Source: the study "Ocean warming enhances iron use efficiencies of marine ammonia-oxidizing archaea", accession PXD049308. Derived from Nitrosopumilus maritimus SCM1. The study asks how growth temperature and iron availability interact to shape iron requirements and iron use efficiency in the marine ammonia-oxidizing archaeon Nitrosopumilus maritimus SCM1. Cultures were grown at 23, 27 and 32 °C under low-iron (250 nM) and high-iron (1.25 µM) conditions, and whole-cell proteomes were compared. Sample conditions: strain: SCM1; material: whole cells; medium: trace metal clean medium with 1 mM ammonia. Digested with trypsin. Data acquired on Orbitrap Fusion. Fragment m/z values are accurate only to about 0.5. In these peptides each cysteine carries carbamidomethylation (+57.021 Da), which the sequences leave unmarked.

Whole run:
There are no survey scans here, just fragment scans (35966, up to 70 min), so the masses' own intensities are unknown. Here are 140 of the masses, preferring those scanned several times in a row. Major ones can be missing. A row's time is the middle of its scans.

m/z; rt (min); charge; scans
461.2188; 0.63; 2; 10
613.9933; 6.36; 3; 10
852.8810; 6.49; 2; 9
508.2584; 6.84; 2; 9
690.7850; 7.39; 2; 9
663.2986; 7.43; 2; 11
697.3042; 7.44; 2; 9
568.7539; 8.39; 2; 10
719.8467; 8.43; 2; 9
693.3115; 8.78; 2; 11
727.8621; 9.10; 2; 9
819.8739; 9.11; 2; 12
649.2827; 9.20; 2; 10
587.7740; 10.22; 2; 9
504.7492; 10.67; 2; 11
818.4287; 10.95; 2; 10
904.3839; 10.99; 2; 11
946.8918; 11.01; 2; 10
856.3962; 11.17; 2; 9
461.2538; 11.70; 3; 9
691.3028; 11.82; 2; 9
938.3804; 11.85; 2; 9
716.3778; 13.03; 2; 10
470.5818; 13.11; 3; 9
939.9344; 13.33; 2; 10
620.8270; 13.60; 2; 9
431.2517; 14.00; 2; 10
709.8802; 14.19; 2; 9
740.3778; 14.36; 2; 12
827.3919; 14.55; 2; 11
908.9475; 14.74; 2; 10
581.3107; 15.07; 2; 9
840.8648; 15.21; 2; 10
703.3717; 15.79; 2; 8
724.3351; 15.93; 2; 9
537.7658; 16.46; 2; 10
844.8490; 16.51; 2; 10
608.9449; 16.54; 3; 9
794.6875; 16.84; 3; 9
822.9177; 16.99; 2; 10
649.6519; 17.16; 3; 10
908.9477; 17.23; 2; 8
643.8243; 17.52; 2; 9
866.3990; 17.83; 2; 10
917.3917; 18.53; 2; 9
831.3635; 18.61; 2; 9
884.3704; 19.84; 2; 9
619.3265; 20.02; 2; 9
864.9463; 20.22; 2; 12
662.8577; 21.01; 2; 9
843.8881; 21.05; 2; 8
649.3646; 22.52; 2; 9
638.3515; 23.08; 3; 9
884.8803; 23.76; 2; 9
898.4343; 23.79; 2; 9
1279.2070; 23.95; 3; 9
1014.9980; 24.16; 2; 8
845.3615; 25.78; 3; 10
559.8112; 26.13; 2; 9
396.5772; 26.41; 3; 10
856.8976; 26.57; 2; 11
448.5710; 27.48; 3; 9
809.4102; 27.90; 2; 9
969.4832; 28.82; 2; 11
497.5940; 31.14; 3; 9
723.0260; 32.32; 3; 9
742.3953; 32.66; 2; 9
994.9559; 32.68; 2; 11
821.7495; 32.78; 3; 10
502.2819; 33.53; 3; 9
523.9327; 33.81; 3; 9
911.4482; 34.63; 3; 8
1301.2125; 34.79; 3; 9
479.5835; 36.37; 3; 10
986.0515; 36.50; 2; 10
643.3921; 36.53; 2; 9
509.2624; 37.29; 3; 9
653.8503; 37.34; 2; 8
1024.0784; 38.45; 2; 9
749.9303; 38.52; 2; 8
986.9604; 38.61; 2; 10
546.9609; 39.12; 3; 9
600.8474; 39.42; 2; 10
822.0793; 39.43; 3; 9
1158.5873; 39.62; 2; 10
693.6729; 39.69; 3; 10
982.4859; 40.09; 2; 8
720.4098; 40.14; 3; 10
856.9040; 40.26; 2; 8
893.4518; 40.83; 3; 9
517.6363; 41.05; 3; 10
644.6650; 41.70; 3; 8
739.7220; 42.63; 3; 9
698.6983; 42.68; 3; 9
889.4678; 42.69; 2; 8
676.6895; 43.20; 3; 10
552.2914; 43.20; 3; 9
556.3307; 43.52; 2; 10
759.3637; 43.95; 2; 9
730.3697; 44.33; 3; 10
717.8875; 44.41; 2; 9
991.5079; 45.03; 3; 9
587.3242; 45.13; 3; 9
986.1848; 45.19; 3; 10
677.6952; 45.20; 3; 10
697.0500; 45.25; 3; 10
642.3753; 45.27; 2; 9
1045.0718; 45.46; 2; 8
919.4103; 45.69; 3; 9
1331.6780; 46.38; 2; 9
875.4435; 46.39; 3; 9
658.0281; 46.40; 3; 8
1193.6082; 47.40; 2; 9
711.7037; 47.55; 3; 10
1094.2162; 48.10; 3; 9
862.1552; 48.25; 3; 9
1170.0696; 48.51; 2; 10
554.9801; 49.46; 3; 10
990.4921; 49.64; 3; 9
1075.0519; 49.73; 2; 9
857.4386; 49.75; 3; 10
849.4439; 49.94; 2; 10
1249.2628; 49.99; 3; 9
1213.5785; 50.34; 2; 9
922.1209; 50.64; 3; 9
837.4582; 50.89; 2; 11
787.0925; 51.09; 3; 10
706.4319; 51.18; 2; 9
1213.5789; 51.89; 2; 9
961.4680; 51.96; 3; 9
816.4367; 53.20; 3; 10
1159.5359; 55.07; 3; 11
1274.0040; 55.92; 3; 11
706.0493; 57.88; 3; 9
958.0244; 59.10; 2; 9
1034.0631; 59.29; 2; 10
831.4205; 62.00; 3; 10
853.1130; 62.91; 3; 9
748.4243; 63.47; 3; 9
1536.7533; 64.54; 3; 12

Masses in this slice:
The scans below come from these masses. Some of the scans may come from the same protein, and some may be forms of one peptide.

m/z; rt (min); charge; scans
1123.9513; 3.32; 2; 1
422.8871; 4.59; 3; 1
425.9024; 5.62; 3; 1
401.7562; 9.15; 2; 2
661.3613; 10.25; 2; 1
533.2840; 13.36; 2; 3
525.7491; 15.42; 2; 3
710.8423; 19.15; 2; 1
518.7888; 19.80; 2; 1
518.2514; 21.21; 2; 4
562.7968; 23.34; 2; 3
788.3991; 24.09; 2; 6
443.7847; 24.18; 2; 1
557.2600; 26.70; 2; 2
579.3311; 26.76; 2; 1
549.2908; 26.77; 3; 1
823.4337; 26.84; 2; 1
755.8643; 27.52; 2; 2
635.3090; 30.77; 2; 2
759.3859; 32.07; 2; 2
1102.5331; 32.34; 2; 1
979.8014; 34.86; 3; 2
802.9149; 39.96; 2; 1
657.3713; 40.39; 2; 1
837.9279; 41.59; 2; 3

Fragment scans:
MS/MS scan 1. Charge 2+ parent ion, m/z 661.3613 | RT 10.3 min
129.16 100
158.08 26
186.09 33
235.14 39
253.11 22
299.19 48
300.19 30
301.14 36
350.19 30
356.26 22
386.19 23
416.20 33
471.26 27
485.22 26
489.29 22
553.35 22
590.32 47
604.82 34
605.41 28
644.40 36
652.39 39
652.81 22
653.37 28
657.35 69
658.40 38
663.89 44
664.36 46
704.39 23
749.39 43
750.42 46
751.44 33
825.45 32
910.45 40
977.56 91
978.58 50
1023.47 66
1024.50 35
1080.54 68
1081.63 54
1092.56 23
Explained peaks:
* 1080.54 = y(9)
* 604.82 = y(10)^2
* 356.26 = b(3)
* 485.22 = b(4)
* 129.16 = y(1)-H2O
* 652.39 = parent-H2O^2
* 1081.63 = y(9)+i
Plausible peptides:
1) IKNEINSQFTK (90%)

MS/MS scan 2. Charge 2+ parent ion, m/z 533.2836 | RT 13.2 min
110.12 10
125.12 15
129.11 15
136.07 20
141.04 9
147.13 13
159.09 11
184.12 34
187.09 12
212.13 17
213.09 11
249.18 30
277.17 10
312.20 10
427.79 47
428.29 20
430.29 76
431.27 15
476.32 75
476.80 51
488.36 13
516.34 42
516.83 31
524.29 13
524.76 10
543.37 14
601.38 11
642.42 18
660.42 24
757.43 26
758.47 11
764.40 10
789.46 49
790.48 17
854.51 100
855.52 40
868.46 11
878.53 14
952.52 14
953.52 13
Explained peaks:
* 147.13 = y(1)
* 430.29 = y(4)
* 543.37 = y(5)
* 642.42 = y(6)
* 757.43 = y(7)
* 854.51 = y(8)
* 427.79 = y(8)^2
* 476.32 = y(9)^2
* 212.13 = b(2)
* 790.48 = b(8)
* 129.11 = y(1)-H2O
* 184.12 = a(2)
* 524.29 = parent-H2O^2
* 431.27 = y(4)+i
* 758.47 = y(7)+i
* 855.52 = y(8)+i
Plausible peptides:
1) NPPDVLPGEK (99%)

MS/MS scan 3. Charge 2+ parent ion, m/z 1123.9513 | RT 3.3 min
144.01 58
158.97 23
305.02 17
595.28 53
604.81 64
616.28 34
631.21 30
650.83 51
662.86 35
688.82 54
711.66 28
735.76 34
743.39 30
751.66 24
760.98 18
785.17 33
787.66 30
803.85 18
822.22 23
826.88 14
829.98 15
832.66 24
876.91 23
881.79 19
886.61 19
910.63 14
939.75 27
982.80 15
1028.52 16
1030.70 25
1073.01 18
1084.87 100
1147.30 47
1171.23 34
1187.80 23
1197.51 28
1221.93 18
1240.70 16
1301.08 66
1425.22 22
Explained peaks: -
Plausible peptides: no reliable match

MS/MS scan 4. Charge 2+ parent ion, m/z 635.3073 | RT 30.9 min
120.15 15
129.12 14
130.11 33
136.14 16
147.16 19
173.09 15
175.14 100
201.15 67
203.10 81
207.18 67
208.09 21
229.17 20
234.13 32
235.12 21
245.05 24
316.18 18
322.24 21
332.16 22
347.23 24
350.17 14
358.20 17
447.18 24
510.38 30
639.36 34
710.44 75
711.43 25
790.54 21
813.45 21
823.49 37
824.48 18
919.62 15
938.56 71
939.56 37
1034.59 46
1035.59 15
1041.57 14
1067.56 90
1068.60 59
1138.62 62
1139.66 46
Explained peaks:
* 147.16 = y(1)
* 234.13 = y(2)
* 347.23 = y(3)
* 510.38 = y(4)
* 639.36 = y(5)
* 710.44 = y(6)
* 823.49 = y(7)
* 938.56 = y(8)
* 1067.56 = y(9)
* 1138.62 = y(10)
* 203.10 = b(2)
* 332.16 = b(3)
* 447.18 = b(4)
* 129.12 = y(1)-H2O
* 130.11 = y(1)-NH3
* 175.14 = a(2)
* 136.14 = Imm-Y
* 711.43 = y(6)+i
* 824.48 = y(7)+i
* 939.56 = y(8)+i
* 1068.60 = y(9)+i
* 1139.66 = y(10)+i
Plausible peptides:
1) MAEDLAEYLSK (99%)

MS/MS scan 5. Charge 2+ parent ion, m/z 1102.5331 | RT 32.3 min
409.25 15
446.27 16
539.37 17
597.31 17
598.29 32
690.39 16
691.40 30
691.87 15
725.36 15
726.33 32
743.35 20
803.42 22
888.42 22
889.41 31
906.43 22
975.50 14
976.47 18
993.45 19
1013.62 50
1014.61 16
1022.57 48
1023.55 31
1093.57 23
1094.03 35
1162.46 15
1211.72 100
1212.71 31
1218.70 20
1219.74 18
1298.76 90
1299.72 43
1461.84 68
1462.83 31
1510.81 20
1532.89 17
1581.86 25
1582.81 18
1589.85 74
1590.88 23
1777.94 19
Explained peaks:
* 446.27 = y(4)
* 690.39 = y(6)
* 803.42 = y(7)
* 1013.62 = y(9)
* 1211.72 = y(11)
* 1298.76 = y(12)
* 1461.84 = y(13)
* 1532.89 = y(14)
* 1589.85 = y(15)
* 1777.94 = y(17)
* 743.35 = b(9)
* 906.43 = b(10)
* 993.45 = b(11)
* 409.25 = b(5)-H2O
* 597.31 = b(7)-H2O
* 598.29 = b(7)-NH3
* 725.36 = b(9)-H2O
* 726.33 = b(9)-NH3
* 888.42 = b(10)-H2O
* 975.50 = b(11)-H2O
* 976.47 = b(11)-NH3
* 889.41 = b(10)-NH3 or y(17)^2
* 1093.57 = parent-H2O^2
* 1014.61 = y(9)+i
* 1212.71 = y(11)+i
* 1299.72 = y(12)+i
* 1462.83 = y(13)+i
* 1590.88 = y(15)+i
Plausible peptides:
1) GPNTGGMGAYSPTPIIDEDLAK (90%)

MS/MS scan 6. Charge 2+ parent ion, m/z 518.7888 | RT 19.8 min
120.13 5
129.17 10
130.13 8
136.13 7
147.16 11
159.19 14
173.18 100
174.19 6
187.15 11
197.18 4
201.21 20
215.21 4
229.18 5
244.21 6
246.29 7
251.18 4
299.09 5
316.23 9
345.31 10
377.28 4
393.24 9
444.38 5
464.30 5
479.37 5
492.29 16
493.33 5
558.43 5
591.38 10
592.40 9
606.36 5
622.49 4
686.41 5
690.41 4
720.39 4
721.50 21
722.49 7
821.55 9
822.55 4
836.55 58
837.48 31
Explained peaks:
* 147.16 = y(1)
* 246.29 = y(2)
* 345.31 = y(3)
* 444.38 = y(4)
* 558.43 = y(5)
* 721.50 = y(6)
* 836.55 = y(7)
* 201.21 = b(2)
* 316.23 = b(3)
* 479.37 = b(4)
* 129.17 = y(1)-H2O
* 229.18 = y(2)-NH3
* 173.18 = a(2)
* 136.13 = Imm-Y
* 722.49 = y(6)+i
* 837.48 = y(7)+i
Plausible peptides:
1) SLDYNVVVK (99%)

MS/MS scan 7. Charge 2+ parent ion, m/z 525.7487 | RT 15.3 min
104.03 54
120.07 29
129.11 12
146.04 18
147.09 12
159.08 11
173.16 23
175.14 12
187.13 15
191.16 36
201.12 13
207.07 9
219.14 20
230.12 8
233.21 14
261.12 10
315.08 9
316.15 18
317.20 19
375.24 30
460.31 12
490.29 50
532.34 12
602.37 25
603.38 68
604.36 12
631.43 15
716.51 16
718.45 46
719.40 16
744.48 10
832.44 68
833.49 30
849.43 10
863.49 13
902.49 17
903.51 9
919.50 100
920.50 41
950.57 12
Explained peaks:
* 175.14 = y(1)
* 375.24 = y(3)
* 490.29 = y(4)
* 603.38 = y(5)
* 718.45 = y(6)
* 832.44 = y(7)
* 919.50 = y(8)
* 460.31 = y(8)^2
* 219.14 = b(2)
* 902.49 = y(8)-NH3
* 201.12 = b(2)-H2O
* 315.08 = b(3)-H2O
* 316.15 = b(3)-NH3
* 191.16 = a(2)
* 604.36 = y(5)+i
* 719.40 = y(6)+i
* 833.49 = y(7)+i
* 903.51 = y(8)-NH3+i
* 920.50 = y(8)+i
Plausible peptides:
1) MSNDLDSLR (99%)

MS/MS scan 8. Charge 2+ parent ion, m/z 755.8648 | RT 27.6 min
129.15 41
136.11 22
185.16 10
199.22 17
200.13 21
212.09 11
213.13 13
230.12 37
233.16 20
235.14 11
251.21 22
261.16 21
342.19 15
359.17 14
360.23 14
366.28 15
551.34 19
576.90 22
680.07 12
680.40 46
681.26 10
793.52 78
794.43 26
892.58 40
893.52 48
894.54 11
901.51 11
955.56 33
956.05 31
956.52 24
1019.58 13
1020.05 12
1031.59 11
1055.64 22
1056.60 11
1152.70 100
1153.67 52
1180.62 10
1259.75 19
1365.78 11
Explained peaks:
* 551.34 = y(4)
* 680.40 = y(5)
* 793.52 = y(6)
* 892.58 = y(7)
* 1055.64 = y(8)
* 1152.70 = y(9)
* 576.90 = y(9)^2
* 230.12 = b(2)
* 359.17 = b(3)
* 212.09 = b(2)-H2O
* 213.13 = b(2)-NH3
* 342.19 = b(3)-NH3
* 136.11 = Imm-Y
* 681.26 = y(5)+i
* 794.43 = y(6)+i
* 1056.60 = y(8)+i
* 1153.67 = y(9)+i
Plausible peptides:
1) DNEPYVLEYNVR (99%)

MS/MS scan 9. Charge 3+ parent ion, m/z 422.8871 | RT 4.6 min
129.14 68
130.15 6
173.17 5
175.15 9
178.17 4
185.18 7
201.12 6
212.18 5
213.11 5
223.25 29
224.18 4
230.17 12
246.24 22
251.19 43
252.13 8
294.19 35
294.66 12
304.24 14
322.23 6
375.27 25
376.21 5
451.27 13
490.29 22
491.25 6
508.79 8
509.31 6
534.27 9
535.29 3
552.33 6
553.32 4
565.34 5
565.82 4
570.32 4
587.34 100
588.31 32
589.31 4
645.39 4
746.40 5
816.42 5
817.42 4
Explained peaks:
* 175.15 = y(1)
* 246.24 = y(2)
* 375.27 = y(3)
* 490.29 = y(4)
* 587.34 = y(5)
* 816.42 = y(7)
* 508.79 = y(9)^2
* 565.34 = y(10)^2
* 251.19 = b(2)
* 322.23 = b(3)
* 451.27 = b(4)
* 552.33 = b(5)
* 570.32 = y(5)-NH3
* 304.24 = b(3)-H2O
* 534.27 = b(5)-H2O
* 223.25 = a(2)
* 294.19 = y(5)^2 or a(3)
* 376.21 = y(3)+i
* 491.25 = y(4)+i
* 535.29 = b(5)-H2O+i
* 588.31 = y(5)+i
* 817.42 = y(7)+i
Plausible peptides:
1) HLAETKPDEAR (99%)

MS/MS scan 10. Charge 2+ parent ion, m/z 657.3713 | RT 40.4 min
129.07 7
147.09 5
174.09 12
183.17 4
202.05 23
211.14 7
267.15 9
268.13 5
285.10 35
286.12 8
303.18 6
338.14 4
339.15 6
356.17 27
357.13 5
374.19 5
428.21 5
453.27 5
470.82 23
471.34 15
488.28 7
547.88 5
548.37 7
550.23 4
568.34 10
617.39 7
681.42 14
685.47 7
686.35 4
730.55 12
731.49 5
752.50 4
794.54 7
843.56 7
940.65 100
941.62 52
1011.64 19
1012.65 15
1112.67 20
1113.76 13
Explained peaks:
* 147.09 = y(1)
* 488.28 = y(4)
* 617.39 = y(5)
* 730.55 = y(6)
* 843.56 = y(7)
* 940.65 = y(8)
* 470.82 = y(8)^2
* 1011.64 = y(9)
* 1112.67 = y(10)
* 202.05 = b(2)
* 303.18 = b(3)
* 374.19 = b(4)
* 471.34 = b(5)
* 129.07 = y(1)-H2O
* 547.88 = y(10)-H2O^2
* 285.10 = b(3)-H2O
* 356.17 = b(4)-H2O
* 453.27 = b(5)-H2O
* 174.09 = a(2)
* 731.49 = y(6)+i
* 941.62 = y(8)+i
* 1113.76 = y(10)+i
Plausible peptides:
1) NSTAPLIEDLIK (99%)

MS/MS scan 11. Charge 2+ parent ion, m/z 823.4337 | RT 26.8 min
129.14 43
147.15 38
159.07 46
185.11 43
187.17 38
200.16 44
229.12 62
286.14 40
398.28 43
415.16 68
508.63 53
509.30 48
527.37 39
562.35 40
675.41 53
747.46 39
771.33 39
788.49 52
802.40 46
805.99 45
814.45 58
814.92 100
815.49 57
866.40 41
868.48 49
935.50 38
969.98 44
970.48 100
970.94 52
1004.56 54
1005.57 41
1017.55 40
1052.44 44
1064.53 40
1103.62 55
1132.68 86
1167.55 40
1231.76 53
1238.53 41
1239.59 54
Explained peaks: -
Plausible peptides: none found

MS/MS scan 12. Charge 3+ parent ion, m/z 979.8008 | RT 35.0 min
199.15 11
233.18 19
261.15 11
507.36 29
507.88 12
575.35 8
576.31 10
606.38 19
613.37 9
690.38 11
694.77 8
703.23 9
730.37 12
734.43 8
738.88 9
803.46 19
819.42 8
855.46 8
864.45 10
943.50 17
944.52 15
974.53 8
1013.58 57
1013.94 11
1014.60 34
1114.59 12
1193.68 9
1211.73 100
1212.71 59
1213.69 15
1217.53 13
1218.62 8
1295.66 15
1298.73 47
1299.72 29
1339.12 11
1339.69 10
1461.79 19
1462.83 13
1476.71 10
Against scan 5, this peptide measures about 733.33 Da heavier. Recurring here: that scan's y(6), y(7), y(9), y(11), y(12) and y(13). Moved by the same mass: that scan's b(9) to 1476.71 (b(15) here).
Explained peaks:
* 575.35 = y(5)
* 690.38 = y(6)
* 803.46 = y(7)
* 1013.58 = y(9)
* 507.36 = y(9)^2
* 1114.59 = y(10)
* 1211.73 = y(11)
* 1298.73 = y(12)
* 1461.79 = y(13)
* 1339.12 = y(26)^2
* 261.15 = b(2)
* 734.43 = b(6)
* 1217.53 = b(12)
* 703.23 = b(14)^2
* 1476.71 = b(15)
* 738.88 = b(15)^2
* 1193.68 = y(11)-H2O
* 233.18 = a(2)
* 606.38 = b(5) or y(11)^2
* 1212.71 = y(11)+i
* 1218.62 = b(12)+i
* 1299.72 = y(12)+i
* 1462.83 = y(13)+i
Plausible peptides:
1) IFDDDKGPNTGGMGAYSPTPIIDEDLAK (90%)

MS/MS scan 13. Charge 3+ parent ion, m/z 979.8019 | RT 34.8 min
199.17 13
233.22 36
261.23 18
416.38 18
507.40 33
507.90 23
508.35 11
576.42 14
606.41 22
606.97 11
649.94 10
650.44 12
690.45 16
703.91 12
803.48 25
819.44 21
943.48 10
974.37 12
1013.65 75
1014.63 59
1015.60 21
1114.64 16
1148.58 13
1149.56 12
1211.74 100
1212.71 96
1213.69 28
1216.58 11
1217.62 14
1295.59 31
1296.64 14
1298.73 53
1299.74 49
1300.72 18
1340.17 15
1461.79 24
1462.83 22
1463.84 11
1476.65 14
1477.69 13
The same precursor as scan 12 and at about the same time. Recurring here: that scan's y(6), y(7), y(9), y(9)^2, y(10), y(11), y(12) and y(13).
Explained peaks:
* 690.45 = y(6)
* 803.48 = y(7)
* 1013.65 = y(9)
* 507.40 = y(9)^2
* 1114.64 = y(10)
* 1211.74 = y(11)
* 1298.73 = y(12)
* 649.94 = y(12)^2
* 1461.79 = y(13)
* 261.23 = b(2)
* 1217.62 = b(12)
* 1476.65 = b(15)
* 233.22 = a(2)
* 606.41 = y(11)^2 or b(5)
* 1014.63 = y(9)+i
* 1212.71 = y(11)+i
* 1299.74 = y(12)+i
* 1462.83 = y(13)+i
* 1477.69 = b(15)+i
Plausible peptides:
1) IFDDDKGPNTGGMGAYSPTPIIDEDLAK (90%)

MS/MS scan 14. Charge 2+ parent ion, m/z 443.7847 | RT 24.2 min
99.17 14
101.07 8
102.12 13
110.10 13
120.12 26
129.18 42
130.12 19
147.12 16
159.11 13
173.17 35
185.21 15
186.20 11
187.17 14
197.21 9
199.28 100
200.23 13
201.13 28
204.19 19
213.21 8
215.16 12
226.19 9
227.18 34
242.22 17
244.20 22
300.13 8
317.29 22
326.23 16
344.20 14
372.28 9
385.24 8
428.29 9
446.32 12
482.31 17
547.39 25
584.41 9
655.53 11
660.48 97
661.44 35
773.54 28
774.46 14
Explained peaks:
* 147.12 = y(1)
* 204.19 = y(2)
* 317.29 = y(3)
* 446.32 = y(4)
* 547.39 = y(5)
* 660.48 = y(6)
* 773.54 = y(7)
* 227.18 = b(2)
* 129.18 = y(1)-H2O
* 187.17 = y(2)-NH3
* 428.29 = y(4)-H2O
* 199.28 = a(2)
* 655.53 = a(6)
* 661.44 = y(6)+i
* 774.46 = y(7)+i
Plausible peptides:
1) IILTELGK (99%)

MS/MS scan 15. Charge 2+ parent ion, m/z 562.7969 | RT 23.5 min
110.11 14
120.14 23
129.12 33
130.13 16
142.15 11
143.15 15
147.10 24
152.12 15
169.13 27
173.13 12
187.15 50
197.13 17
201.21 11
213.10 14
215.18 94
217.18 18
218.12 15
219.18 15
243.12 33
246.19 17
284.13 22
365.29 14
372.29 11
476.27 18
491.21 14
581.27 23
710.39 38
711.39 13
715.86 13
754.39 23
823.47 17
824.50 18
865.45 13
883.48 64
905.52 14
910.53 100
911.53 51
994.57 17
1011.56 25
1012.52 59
Explained peaks:
* 147.10 = y(1)
* 365.29 = y(3)
* 581.27 = y(5)
* 710.39 = y(6)
* 823.47 = y(7)
* 910.53 = y(8)
* 1011.56 = y(9)
* 215.18 = b(2)
* 129.12 = y(1)-H2O
* 201.21 = y(2)-NH3
* 476.27 = y(4)-H2O
* 994.57 = y(9)-NH3
* 197.13 = b(2)-H2O
* 284.13 = b(3)-H2O
* 187.15 = a(2)
* 120.14 = Imm-F
* 711.39 = y(6)+i
* 911.53 = y(8)+i
Plausible peptides:
1) LTSLESEFAK (99%)

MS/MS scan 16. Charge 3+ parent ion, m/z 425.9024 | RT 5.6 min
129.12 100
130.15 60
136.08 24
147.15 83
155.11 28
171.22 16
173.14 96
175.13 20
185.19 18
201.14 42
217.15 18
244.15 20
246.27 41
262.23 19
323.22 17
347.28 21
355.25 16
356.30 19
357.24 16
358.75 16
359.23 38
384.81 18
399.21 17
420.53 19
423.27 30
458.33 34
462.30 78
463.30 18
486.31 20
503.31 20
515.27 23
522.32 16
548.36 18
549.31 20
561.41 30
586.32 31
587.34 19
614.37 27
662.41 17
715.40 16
Explained peaks:
* 147.15 = y(1)
* 246.27 = y(2)
* 462.30 = y(4)
* 561.41 = y(5)
* 662.41 = y(6)
* 486.31 = b(4)
* 614.37 = b(5)
* 715.40 = b(6)
* 129.12 = y(1)-H2O
* 458.33 = a(4)
* 463.30 = y(4)+i
Plausible peptides:
1) LRESQTVSEVK (99%)

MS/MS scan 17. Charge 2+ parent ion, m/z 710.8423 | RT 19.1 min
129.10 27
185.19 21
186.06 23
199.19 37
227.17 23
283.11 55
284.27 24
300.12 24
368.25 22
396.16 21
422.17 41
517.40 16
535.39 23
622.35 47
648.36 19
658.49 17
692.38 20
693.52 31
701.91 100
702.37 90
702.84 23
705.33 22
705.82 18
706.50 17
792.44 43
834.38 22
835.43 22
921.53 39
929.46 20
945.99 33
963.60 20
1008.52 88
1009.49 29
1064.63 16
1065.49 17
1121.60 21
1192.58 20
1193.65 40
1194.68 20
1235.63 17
Explained peaks:
* 422.17 = y(3)
* 535.39 = y(4)
* 622.35 = y(5)
* 368.25 = y(6)^2
* 792.44 = y(7)
* 921.53 = y(8)
* 1008.52 = y(9)
* 1121.60 = y(10)
* 1235.63 = y(11)
* 186.06 = b(2)
* 300.12 = b(3)
* 129.10 = y(1)-H2O
* 283.11 = b(3)-NH3
* 396.16 = b(4)-NH3
* 701.91 = parent-H2O^2
* 1009.49 = y(9)+i
Plausible peptides:
1) QGNLSEGLSICDK (99%)

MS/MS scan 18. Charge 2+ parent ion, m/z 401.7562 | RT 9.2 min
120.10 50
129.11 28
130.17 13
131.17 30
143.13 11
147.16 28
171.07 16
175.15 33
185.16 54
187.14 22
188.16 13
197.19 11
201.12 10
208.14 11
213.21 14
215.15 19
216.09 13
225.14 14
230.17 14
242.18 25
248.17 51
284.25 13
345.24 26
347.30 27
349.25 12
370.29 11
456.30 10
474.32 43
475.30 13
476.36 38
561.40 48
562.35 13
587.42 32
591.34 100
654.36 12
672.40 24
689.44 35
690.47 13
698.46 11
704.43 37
Explained peaks:
* 147.16 = y(1)
* 248.17 = y(2)
* 347.30 = y(3)
* 561.40 = y(5)
* 689.44 = y(6)
* 345.24 = y(6)^2
* 242.18 = b(2)
* 456.30 = b(4)
* 129.11 = y(1)-H2O
* 230.17 = y(2)-H2O
* 672.40 = y(6)-NH3
* 225.14 = b(2)-NH3
* 562.35 = y(5)+i
* 690.47 = y(6)+i
Plausible peptides:
1) LQTIVTK (90%)

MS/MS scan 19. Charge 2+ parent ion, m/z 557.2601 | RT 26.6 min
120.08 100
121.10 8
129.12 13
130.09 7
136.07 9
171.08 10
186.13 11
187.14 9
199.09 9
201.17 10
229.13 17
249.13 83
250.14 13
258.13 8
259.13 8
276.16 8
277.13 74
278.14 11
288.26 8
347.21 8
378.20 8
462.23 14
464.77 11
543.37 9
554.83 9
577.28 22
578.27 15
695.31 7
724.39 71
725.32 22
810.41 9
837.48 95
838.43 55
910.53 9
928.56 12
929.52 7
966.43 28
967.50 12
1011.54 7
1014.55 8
Explained peaks:
* 276.16 = y(2)
* 347.21 = y(3)
* 462.23 = y(4)
* 577.28 = y(5)
* 724.39 = y(6)
* 837.48 = y(7)
* 966.43 = y(8)
* 277.13 = b(2)
* 129.12 = y(1)-H2O
* 258.13 = y(2)-H2O
* 249.13 = a(2)
* 810.41 = a(7)
* 725.32 = y(6)+i
Plausible peptides:
1) FEIFDDAEK (99%)

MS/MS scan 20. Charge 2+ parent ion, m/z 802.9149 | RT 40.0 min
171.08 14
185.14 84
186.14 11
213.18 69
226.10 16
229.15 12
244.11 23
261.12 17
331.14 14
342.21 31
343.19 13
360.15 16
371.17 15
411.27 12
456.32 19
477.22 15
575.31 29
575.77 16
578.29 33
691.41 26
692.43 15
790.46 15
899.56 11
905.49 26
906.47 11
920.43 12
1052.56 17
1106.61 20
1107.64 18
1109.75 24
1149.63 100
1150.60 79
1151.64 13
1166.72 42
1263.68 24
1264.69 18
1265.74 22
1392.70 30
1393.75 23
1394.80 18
Explained peaks:
* 261.12 = y(2)
* 477.22 = y(4)
* 578.29 = y(5)
* 691.41 = y(6)
* 790.46 = y(7)
* 905.49 = y(8)
* 1052.56 = y(9)
* 1149.63 = y(10)
* 575.31 = y(10)^2
* 1263.68 = y(11)
* 1392.70 = y(12)
* 213.18 = b(2)
* 342.21 = b(3)
* 456.32 = b(4)
* 244.11 = y(2)-NH3
* 185.14 = a(2)
* 692.43 = y(6)+i
* 906.47 = y(8)+i
* 1150.60 = y(10)+i
* 1264.69 = y(11)+i
* 1393.75 = y(12)+i
Plausible peptides:
1) LVENPFDVLTSENK (99%)

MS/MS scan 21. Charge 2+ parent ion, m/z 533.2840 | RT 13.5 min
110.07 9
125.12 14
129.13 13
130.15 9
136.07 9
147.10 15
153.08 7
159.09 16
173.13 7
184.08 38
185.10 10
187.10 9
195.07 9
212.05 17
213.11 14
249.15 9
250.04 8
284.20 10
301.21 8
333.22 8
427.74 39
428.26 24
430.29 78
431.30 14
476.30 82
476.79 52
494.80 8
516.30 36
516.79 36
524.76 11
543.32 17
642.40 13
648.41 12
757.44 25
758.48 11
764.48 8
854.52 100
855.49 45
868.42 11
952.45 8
The same precursor as scan 2 and at about the same time. Recurring here: that scan's y(1), y(4), y(5), y(6), y(7), y(8), y(8)^2 and y(9)^2.
Explained peaks:
* 147.10 = y(1)
* 333.22 = y(3)
* 430.29 = y(4)
* 543.32 = y(5)
* 642.40 = y(6)
* 757.44 = y(7)
* 854.52 = y(8)
* 427.74 = y(8)^2
* 476.30 = y(9)^2
* 212.05 = b(2)
* 129.13 = y(1)-H2O
* 195.07 = b(2)-NH3
* 184.08 = a(2)
* 431.30 = y(4)+i
* 758.48 = y(7)+i
* 855.49 = y(8)+i
Plausible peptides:
1) NPPDVLPGEK (99%)

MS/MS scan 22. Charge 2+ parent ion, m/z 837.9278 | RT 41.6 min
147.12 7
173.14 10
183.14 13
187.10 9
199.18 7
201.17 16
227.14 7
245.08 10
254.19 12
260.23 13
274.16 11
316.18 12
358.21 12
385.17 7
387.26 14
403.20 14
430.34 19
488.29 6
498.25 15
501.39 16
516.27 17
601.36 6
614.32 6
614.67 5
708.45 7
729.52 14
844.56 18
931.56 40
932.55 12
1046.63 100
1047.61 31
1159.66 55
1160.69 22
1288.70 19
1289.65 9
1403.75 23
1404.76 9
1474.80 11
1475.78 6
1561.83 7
Explained peaks:
* 147.12 = y(1)
* 260.23 = y(2)
* 430.34 = y(4)
* 501.39 = y(5)
* 614.67 = y(6)
* 729.52 = y(7)
* 844.56 = y(8)
* 931.56 = y(9)
* 1046.63 = y(10)
* 1159.66 = y(11)
* 1288.70 = y(12)
* 1403.75 = y(13)
* 1474.80 = y(14)
* 1561.83 = y(15)
* 201.17 = b(2)
* 387.26 = b(4)
* 516.27 = b(5)
* 183.14 = b(2)-H2O
* 254.19 = b(3)-H2O
* 498.25 = b(5)-H2O
* 173.14 = a(2)
* 488.29 = a(5)
* 601.36 = a(6)
* 932.55 = y(9)+i
* 1047.61 = y(10)+i
* 1160.69 = y(11)+i
* 1289.65 = y(12)+i
* 1404.76 = y(13)+i
* 1475.78 = y(14)+i
Plausible peptides:
1) LSADELDSDDLAGLLK (99%)

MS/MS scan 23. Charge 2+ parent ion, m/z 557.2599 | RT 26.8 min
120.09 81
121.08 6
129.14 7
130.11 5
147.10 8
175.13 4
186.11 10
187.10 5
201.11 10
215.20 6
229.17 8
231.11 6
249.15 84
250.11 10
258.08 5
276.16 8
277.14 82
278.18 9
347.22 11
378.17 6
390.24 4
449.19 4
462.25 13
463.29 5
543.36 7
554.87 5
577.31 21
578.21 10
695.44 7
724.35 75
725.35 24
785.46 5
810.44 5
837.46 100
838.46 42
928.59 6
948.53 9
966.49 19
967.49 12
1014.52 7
The same precursor as scan 19 and at about the same time. The peaks in common include scan 19's b(2), y(2), y(3), y(4), y(5), y(6), y(7) and y(8).
Explained peaks:
* 147.10 = y(1)
* 276.16 = y(2)
* 347.22 = y(3)
* 462.25 = y(4)
* 577.31 = y(5)
* 724.35 = y(6)
* 837.46 = y(7)
* 966.49 = y(8)
* 277.14 = b(2)
* 390.24 = b(3)
* 129.14 = y(1)-H2O
* 948.53 = y(8)-H2O
* 249.15 = a(2)
* 810.44 = a(7)
* 463.29 = y(4)+i
* 578.21 = y(5)+i
* 725.35 = y(6)+i
Plausible peptides:
1) FEIFDDAEK (99%)

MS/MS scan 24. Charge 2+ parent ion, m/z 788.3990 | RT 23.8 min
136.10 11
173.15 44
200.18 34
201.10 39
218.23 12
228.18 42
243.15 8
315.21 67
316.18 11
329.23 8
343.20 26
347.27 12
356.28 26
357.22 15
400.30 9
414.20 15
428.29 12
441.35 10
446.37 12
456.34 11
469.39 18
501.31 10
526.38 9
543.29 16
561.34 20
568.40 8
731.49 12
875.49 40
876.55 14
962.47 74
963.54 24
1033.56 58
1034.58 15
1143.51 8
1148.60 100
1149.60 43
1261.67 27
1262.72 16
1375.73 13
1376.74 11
Explained peaks:
* 218.23 = y(2)
* 347.27 = y(3)
* 446.37 = y(4)
* 561.34 = y(5)
* 731.49 = y(7)
* 875.49 = y(9)
* 962.47 = y(10)
* 1033.56 = y(11)
* 1148.60 = y(12)
* 1261.67 = y(13)
* 1375.73 = y(14)
* 201.10 = b(2)
* 315.21 = b(3)
* 428.29 = b(4)
* 543.29 = b(5)
* 200.18 = y(2)-H2O
* 329.23 = y(3)-H2O
* 526.38 = b(5)-NH3
* 173.15 = a(2)
* 400.30 = a(4)
* 876.55 = y(9)+i
* 963.54 = y(10)+i
* 1034.58 = y(11)+i
* 1149.60 = y(12)+i
* 1262.72 = y(13)+i
* 1376.74 = y(14)+i
Plausible peptides:
1) SINLDASSGGIDVEAK (99%)

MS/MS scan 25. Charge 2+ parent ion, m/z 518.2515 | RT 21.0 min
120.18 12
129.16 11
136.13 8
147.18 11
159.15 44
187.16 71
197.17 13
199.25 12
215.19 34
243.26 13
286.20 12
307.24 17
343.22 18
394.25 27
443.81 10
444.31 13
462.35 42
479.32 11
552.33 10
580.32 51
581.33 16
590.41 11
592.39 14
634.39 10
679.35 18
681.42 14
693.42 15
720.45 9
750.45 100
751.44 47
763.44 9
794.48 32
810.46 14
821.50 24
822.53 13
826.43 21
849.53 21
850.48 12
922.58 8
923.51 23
Explained peaks:
* 147.18 = y(1)
* 307.24 = y(2)
* 394.25 = y(3)
* 580.32 = y(4)
* 693.42 = y(5)
* 750.45 = y(6)
* 849.53 = y(7)
* 187.16 = b(2)
* 286.20 = b(3)
* 343.22 = b(4)
* 129.16 = y(1)-H2O
* 581.33 = y(4)+i
* 751.44 = y(6)+i
* 850.48 = y(7)+i
Plausible peptides:
1) DAVGIWSCK (99%)

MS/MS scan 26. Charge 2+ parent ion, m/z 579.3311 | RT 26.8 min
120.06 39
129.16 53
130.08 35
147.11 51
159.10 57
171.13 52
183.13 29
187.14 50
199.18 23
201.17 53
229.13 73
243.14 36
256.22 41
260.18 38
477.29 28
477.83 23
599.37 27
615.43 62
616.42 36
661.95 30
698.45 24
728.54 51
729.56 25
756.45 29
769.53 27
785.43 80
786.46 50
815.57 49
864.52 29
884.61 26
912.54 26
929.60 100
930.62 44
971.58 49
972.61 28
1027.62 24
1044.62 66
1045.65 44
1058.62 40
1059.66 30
Explained peaks:
* 147.11 = y(1)
* 260.18 = y(2)
* 615.43 = y(5)
* 728.54 = y(6)
* 815.57 = y(7)
* 929.60 = y(8)
* 1044.62 = y(9)
* 229.13 = b(2)
* 785.43 = b(7)
* 129.16 = y(1)-H2O
* 912.54 = y(8)-NH3
* 1027.62 = y(9)-NH3
* 201.17 = a(2)
* 729.56 = y(6)+i
* 786.46 = b(7)+i
* 930.62 = y(8)+i
* 1045.65 = y(9)+i
Plausible peptides:
1) LDNSLNQILK (99%)

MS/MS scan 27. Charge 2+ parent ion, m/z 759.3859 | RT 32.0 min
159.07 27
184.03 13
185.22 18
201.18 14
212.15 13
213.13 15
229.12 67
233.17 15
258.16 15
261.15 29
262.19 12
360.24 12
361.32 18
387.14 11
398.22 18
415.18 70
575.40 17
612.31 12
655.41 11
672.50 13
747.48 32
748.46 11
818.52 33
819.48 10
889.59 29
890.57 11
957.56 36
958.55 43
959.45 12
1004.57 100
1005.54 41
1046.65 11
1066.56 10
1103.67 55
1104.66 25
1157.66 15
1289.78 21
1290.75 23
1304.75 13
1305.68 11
Explained peaks:
* 361.32 = y(3)
* 575.40 = y(5)
* 747.48 = y(7)
* 818.52 = y(8)
* 889.59 = y(9)
* 1004.57 = y(10)
* 1103.67 = y(11)
* 1289.78 = y(12)
* 229.12 = b(2)
* 415.18 = b(3)
* 1157.66 = b(11)
* 212.15 = b(2)-NH3
* 398.22 = b(3)-NH3
* 612.31 = b(5)-NH3
* 201.18 = a(2)
* 387.14 = a(3)
* 672.50 = y(6)-H2O or a(6)
* 159.07 = Imm-W
* 748.46 = y(7)+i
* 819.48 = y(8)+i
* 890.57 = y(9)+i
* 1005.54 = y(10)+i
* 1104.66 = y(11)+i
Plausible peptides:
1) NNWVDAAGDTITLK (99%)

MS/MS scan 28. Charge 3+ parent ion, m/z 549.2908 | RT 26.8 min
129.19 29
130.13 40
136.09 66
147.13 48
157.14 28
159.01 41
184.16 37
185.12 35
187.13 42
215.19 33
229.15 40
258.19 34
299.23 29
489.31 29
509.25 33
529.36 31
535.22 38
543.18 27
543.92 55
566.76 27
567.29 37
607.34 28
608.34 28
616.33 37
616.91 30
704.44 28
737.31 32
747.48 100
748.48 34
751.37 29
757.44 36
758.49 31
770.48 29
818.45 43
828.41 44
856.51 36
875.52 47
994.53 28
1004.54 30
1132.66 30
Against scan 27, the neutral mass is about 128.09 Da heavier. The peaks in common include scan 27's y(7), y(8) and y(10). Shifted by that mass: that scan's b(3) to 543.18 (b(4) here).
Explained peaks:
* 147.13 = y(1)
* 747.48 = y(7)
* 818.45 = y(8)
* 1004.54 = y(10)
* 543.18 = b(4)
* 757.44 = b(6)
* 828.41 = b(7)
* 129.19 = y(1)-H2O
* 215.19 = a(2)
* 159.01 = Imm-W
* 748.48 = y(7)+i
Plausible peptides:
1) KNNWVDAAGDTITLK (99%)

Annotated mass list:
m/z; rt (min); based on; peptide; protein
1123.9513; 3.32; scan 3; unassigned; -
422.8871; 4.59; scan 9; HLAETKPDEAR; phenylalanine--tRNA ligase (A9A4T1)
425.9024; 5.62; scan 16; LRESQTVSEVK; Exonuclease SbcC (A9A4C1)
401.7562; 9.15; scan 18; LQTIVTK; rps4
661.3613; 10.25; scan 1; IKNEINSQFTK; Exonuclease SbcC (A9A4C1)
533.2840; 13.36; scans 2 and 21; NPPDVLPGEK; phenylalanine--tRNA ligase (A9A4T1)
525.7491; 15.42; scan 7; MSNDLDSLR; Exonuclease SbcC (A9A4C1)
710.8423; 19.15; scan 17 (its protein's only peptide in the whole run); QGNLSEGLSICDK; TPR repeat-containing protein (A9A5Y2) (rests on one peptide)
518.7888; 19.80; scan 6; SLDYNVVVK; purD
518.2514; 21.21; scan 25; DAVGIWSCK; rpl37ae
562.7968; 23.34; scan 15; LTSLESEFAK; Exonuclease SbcC (A9A4C1)
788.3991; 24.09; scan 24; SINLDASSGGIDVEAK; phenylalanine--tRNA ligase (A9A4T1)
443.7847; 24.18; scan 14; IILTELGK; GAF sensor protein (A9A2R4)
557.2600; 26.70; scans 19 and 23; FEIFDDAEK; purD
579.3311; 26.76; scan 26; LDNSLNQILK; Exonuclease SbcC (A9A4C1)
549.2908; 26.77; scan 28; KNNWVDAAGDTITLK; phenylalanine--tRNA ligase (A9A4T1)
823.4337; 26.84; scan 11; unassigned; -
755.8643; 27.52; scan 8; DNEPYVLEYNVR; purD
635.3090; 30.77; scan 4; MAEDLAEYLSK; uvrB
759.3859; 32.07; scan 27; NNWVDAAGDTITLK; phenylalanine--tRNA ligase (A9A4T1)
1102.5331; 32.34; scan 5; GPNTGGMGAYSPTPIIDEDLAK; purD
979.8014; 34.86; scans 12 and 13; IFDDDKGPNTGGMGAYSPTPIIDEDLAK; purD
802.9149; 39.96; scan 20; LVENPFDVLTSENK; Exonuclease SbcC (A9A4C1)
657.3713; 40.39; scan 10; NSTAPLIEDLIK; Exonuclease SbcC (A9A4C1)
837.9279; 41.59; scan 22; LSADELDSDDLAGLLK; phenylalanine--tRNA ligase (A9A4T1)

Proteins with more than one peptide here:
- Scans 1, 7, 10, 15, 16, 20 and 26: 7 peptides of Exonuclease SbcC (Nmar_0714, A9A4C1). These scans cover residues 39-49, 53-64, 117-126, 252-262, 287-300, 355-363 and 367-376 of its 426 residues.
- Scans 2, 9, 21, 22, 24, 27 and 28: 6 peptides of phenylalanine--tRNA ligase (Nmar_1489, A9A4T1). These scans cover residues 111-135, 145-160, 183-198 and 311-321 of its 462 residues.
- Scans 5, 6, 8, 12, 13, 19 and 23: 5 peptides of Phosphoribosylamine--glycine ligase (purD, A9A4N7). These scans cover residues 118-126, 133-141, 214-241 and 274-285 of its 421 residues.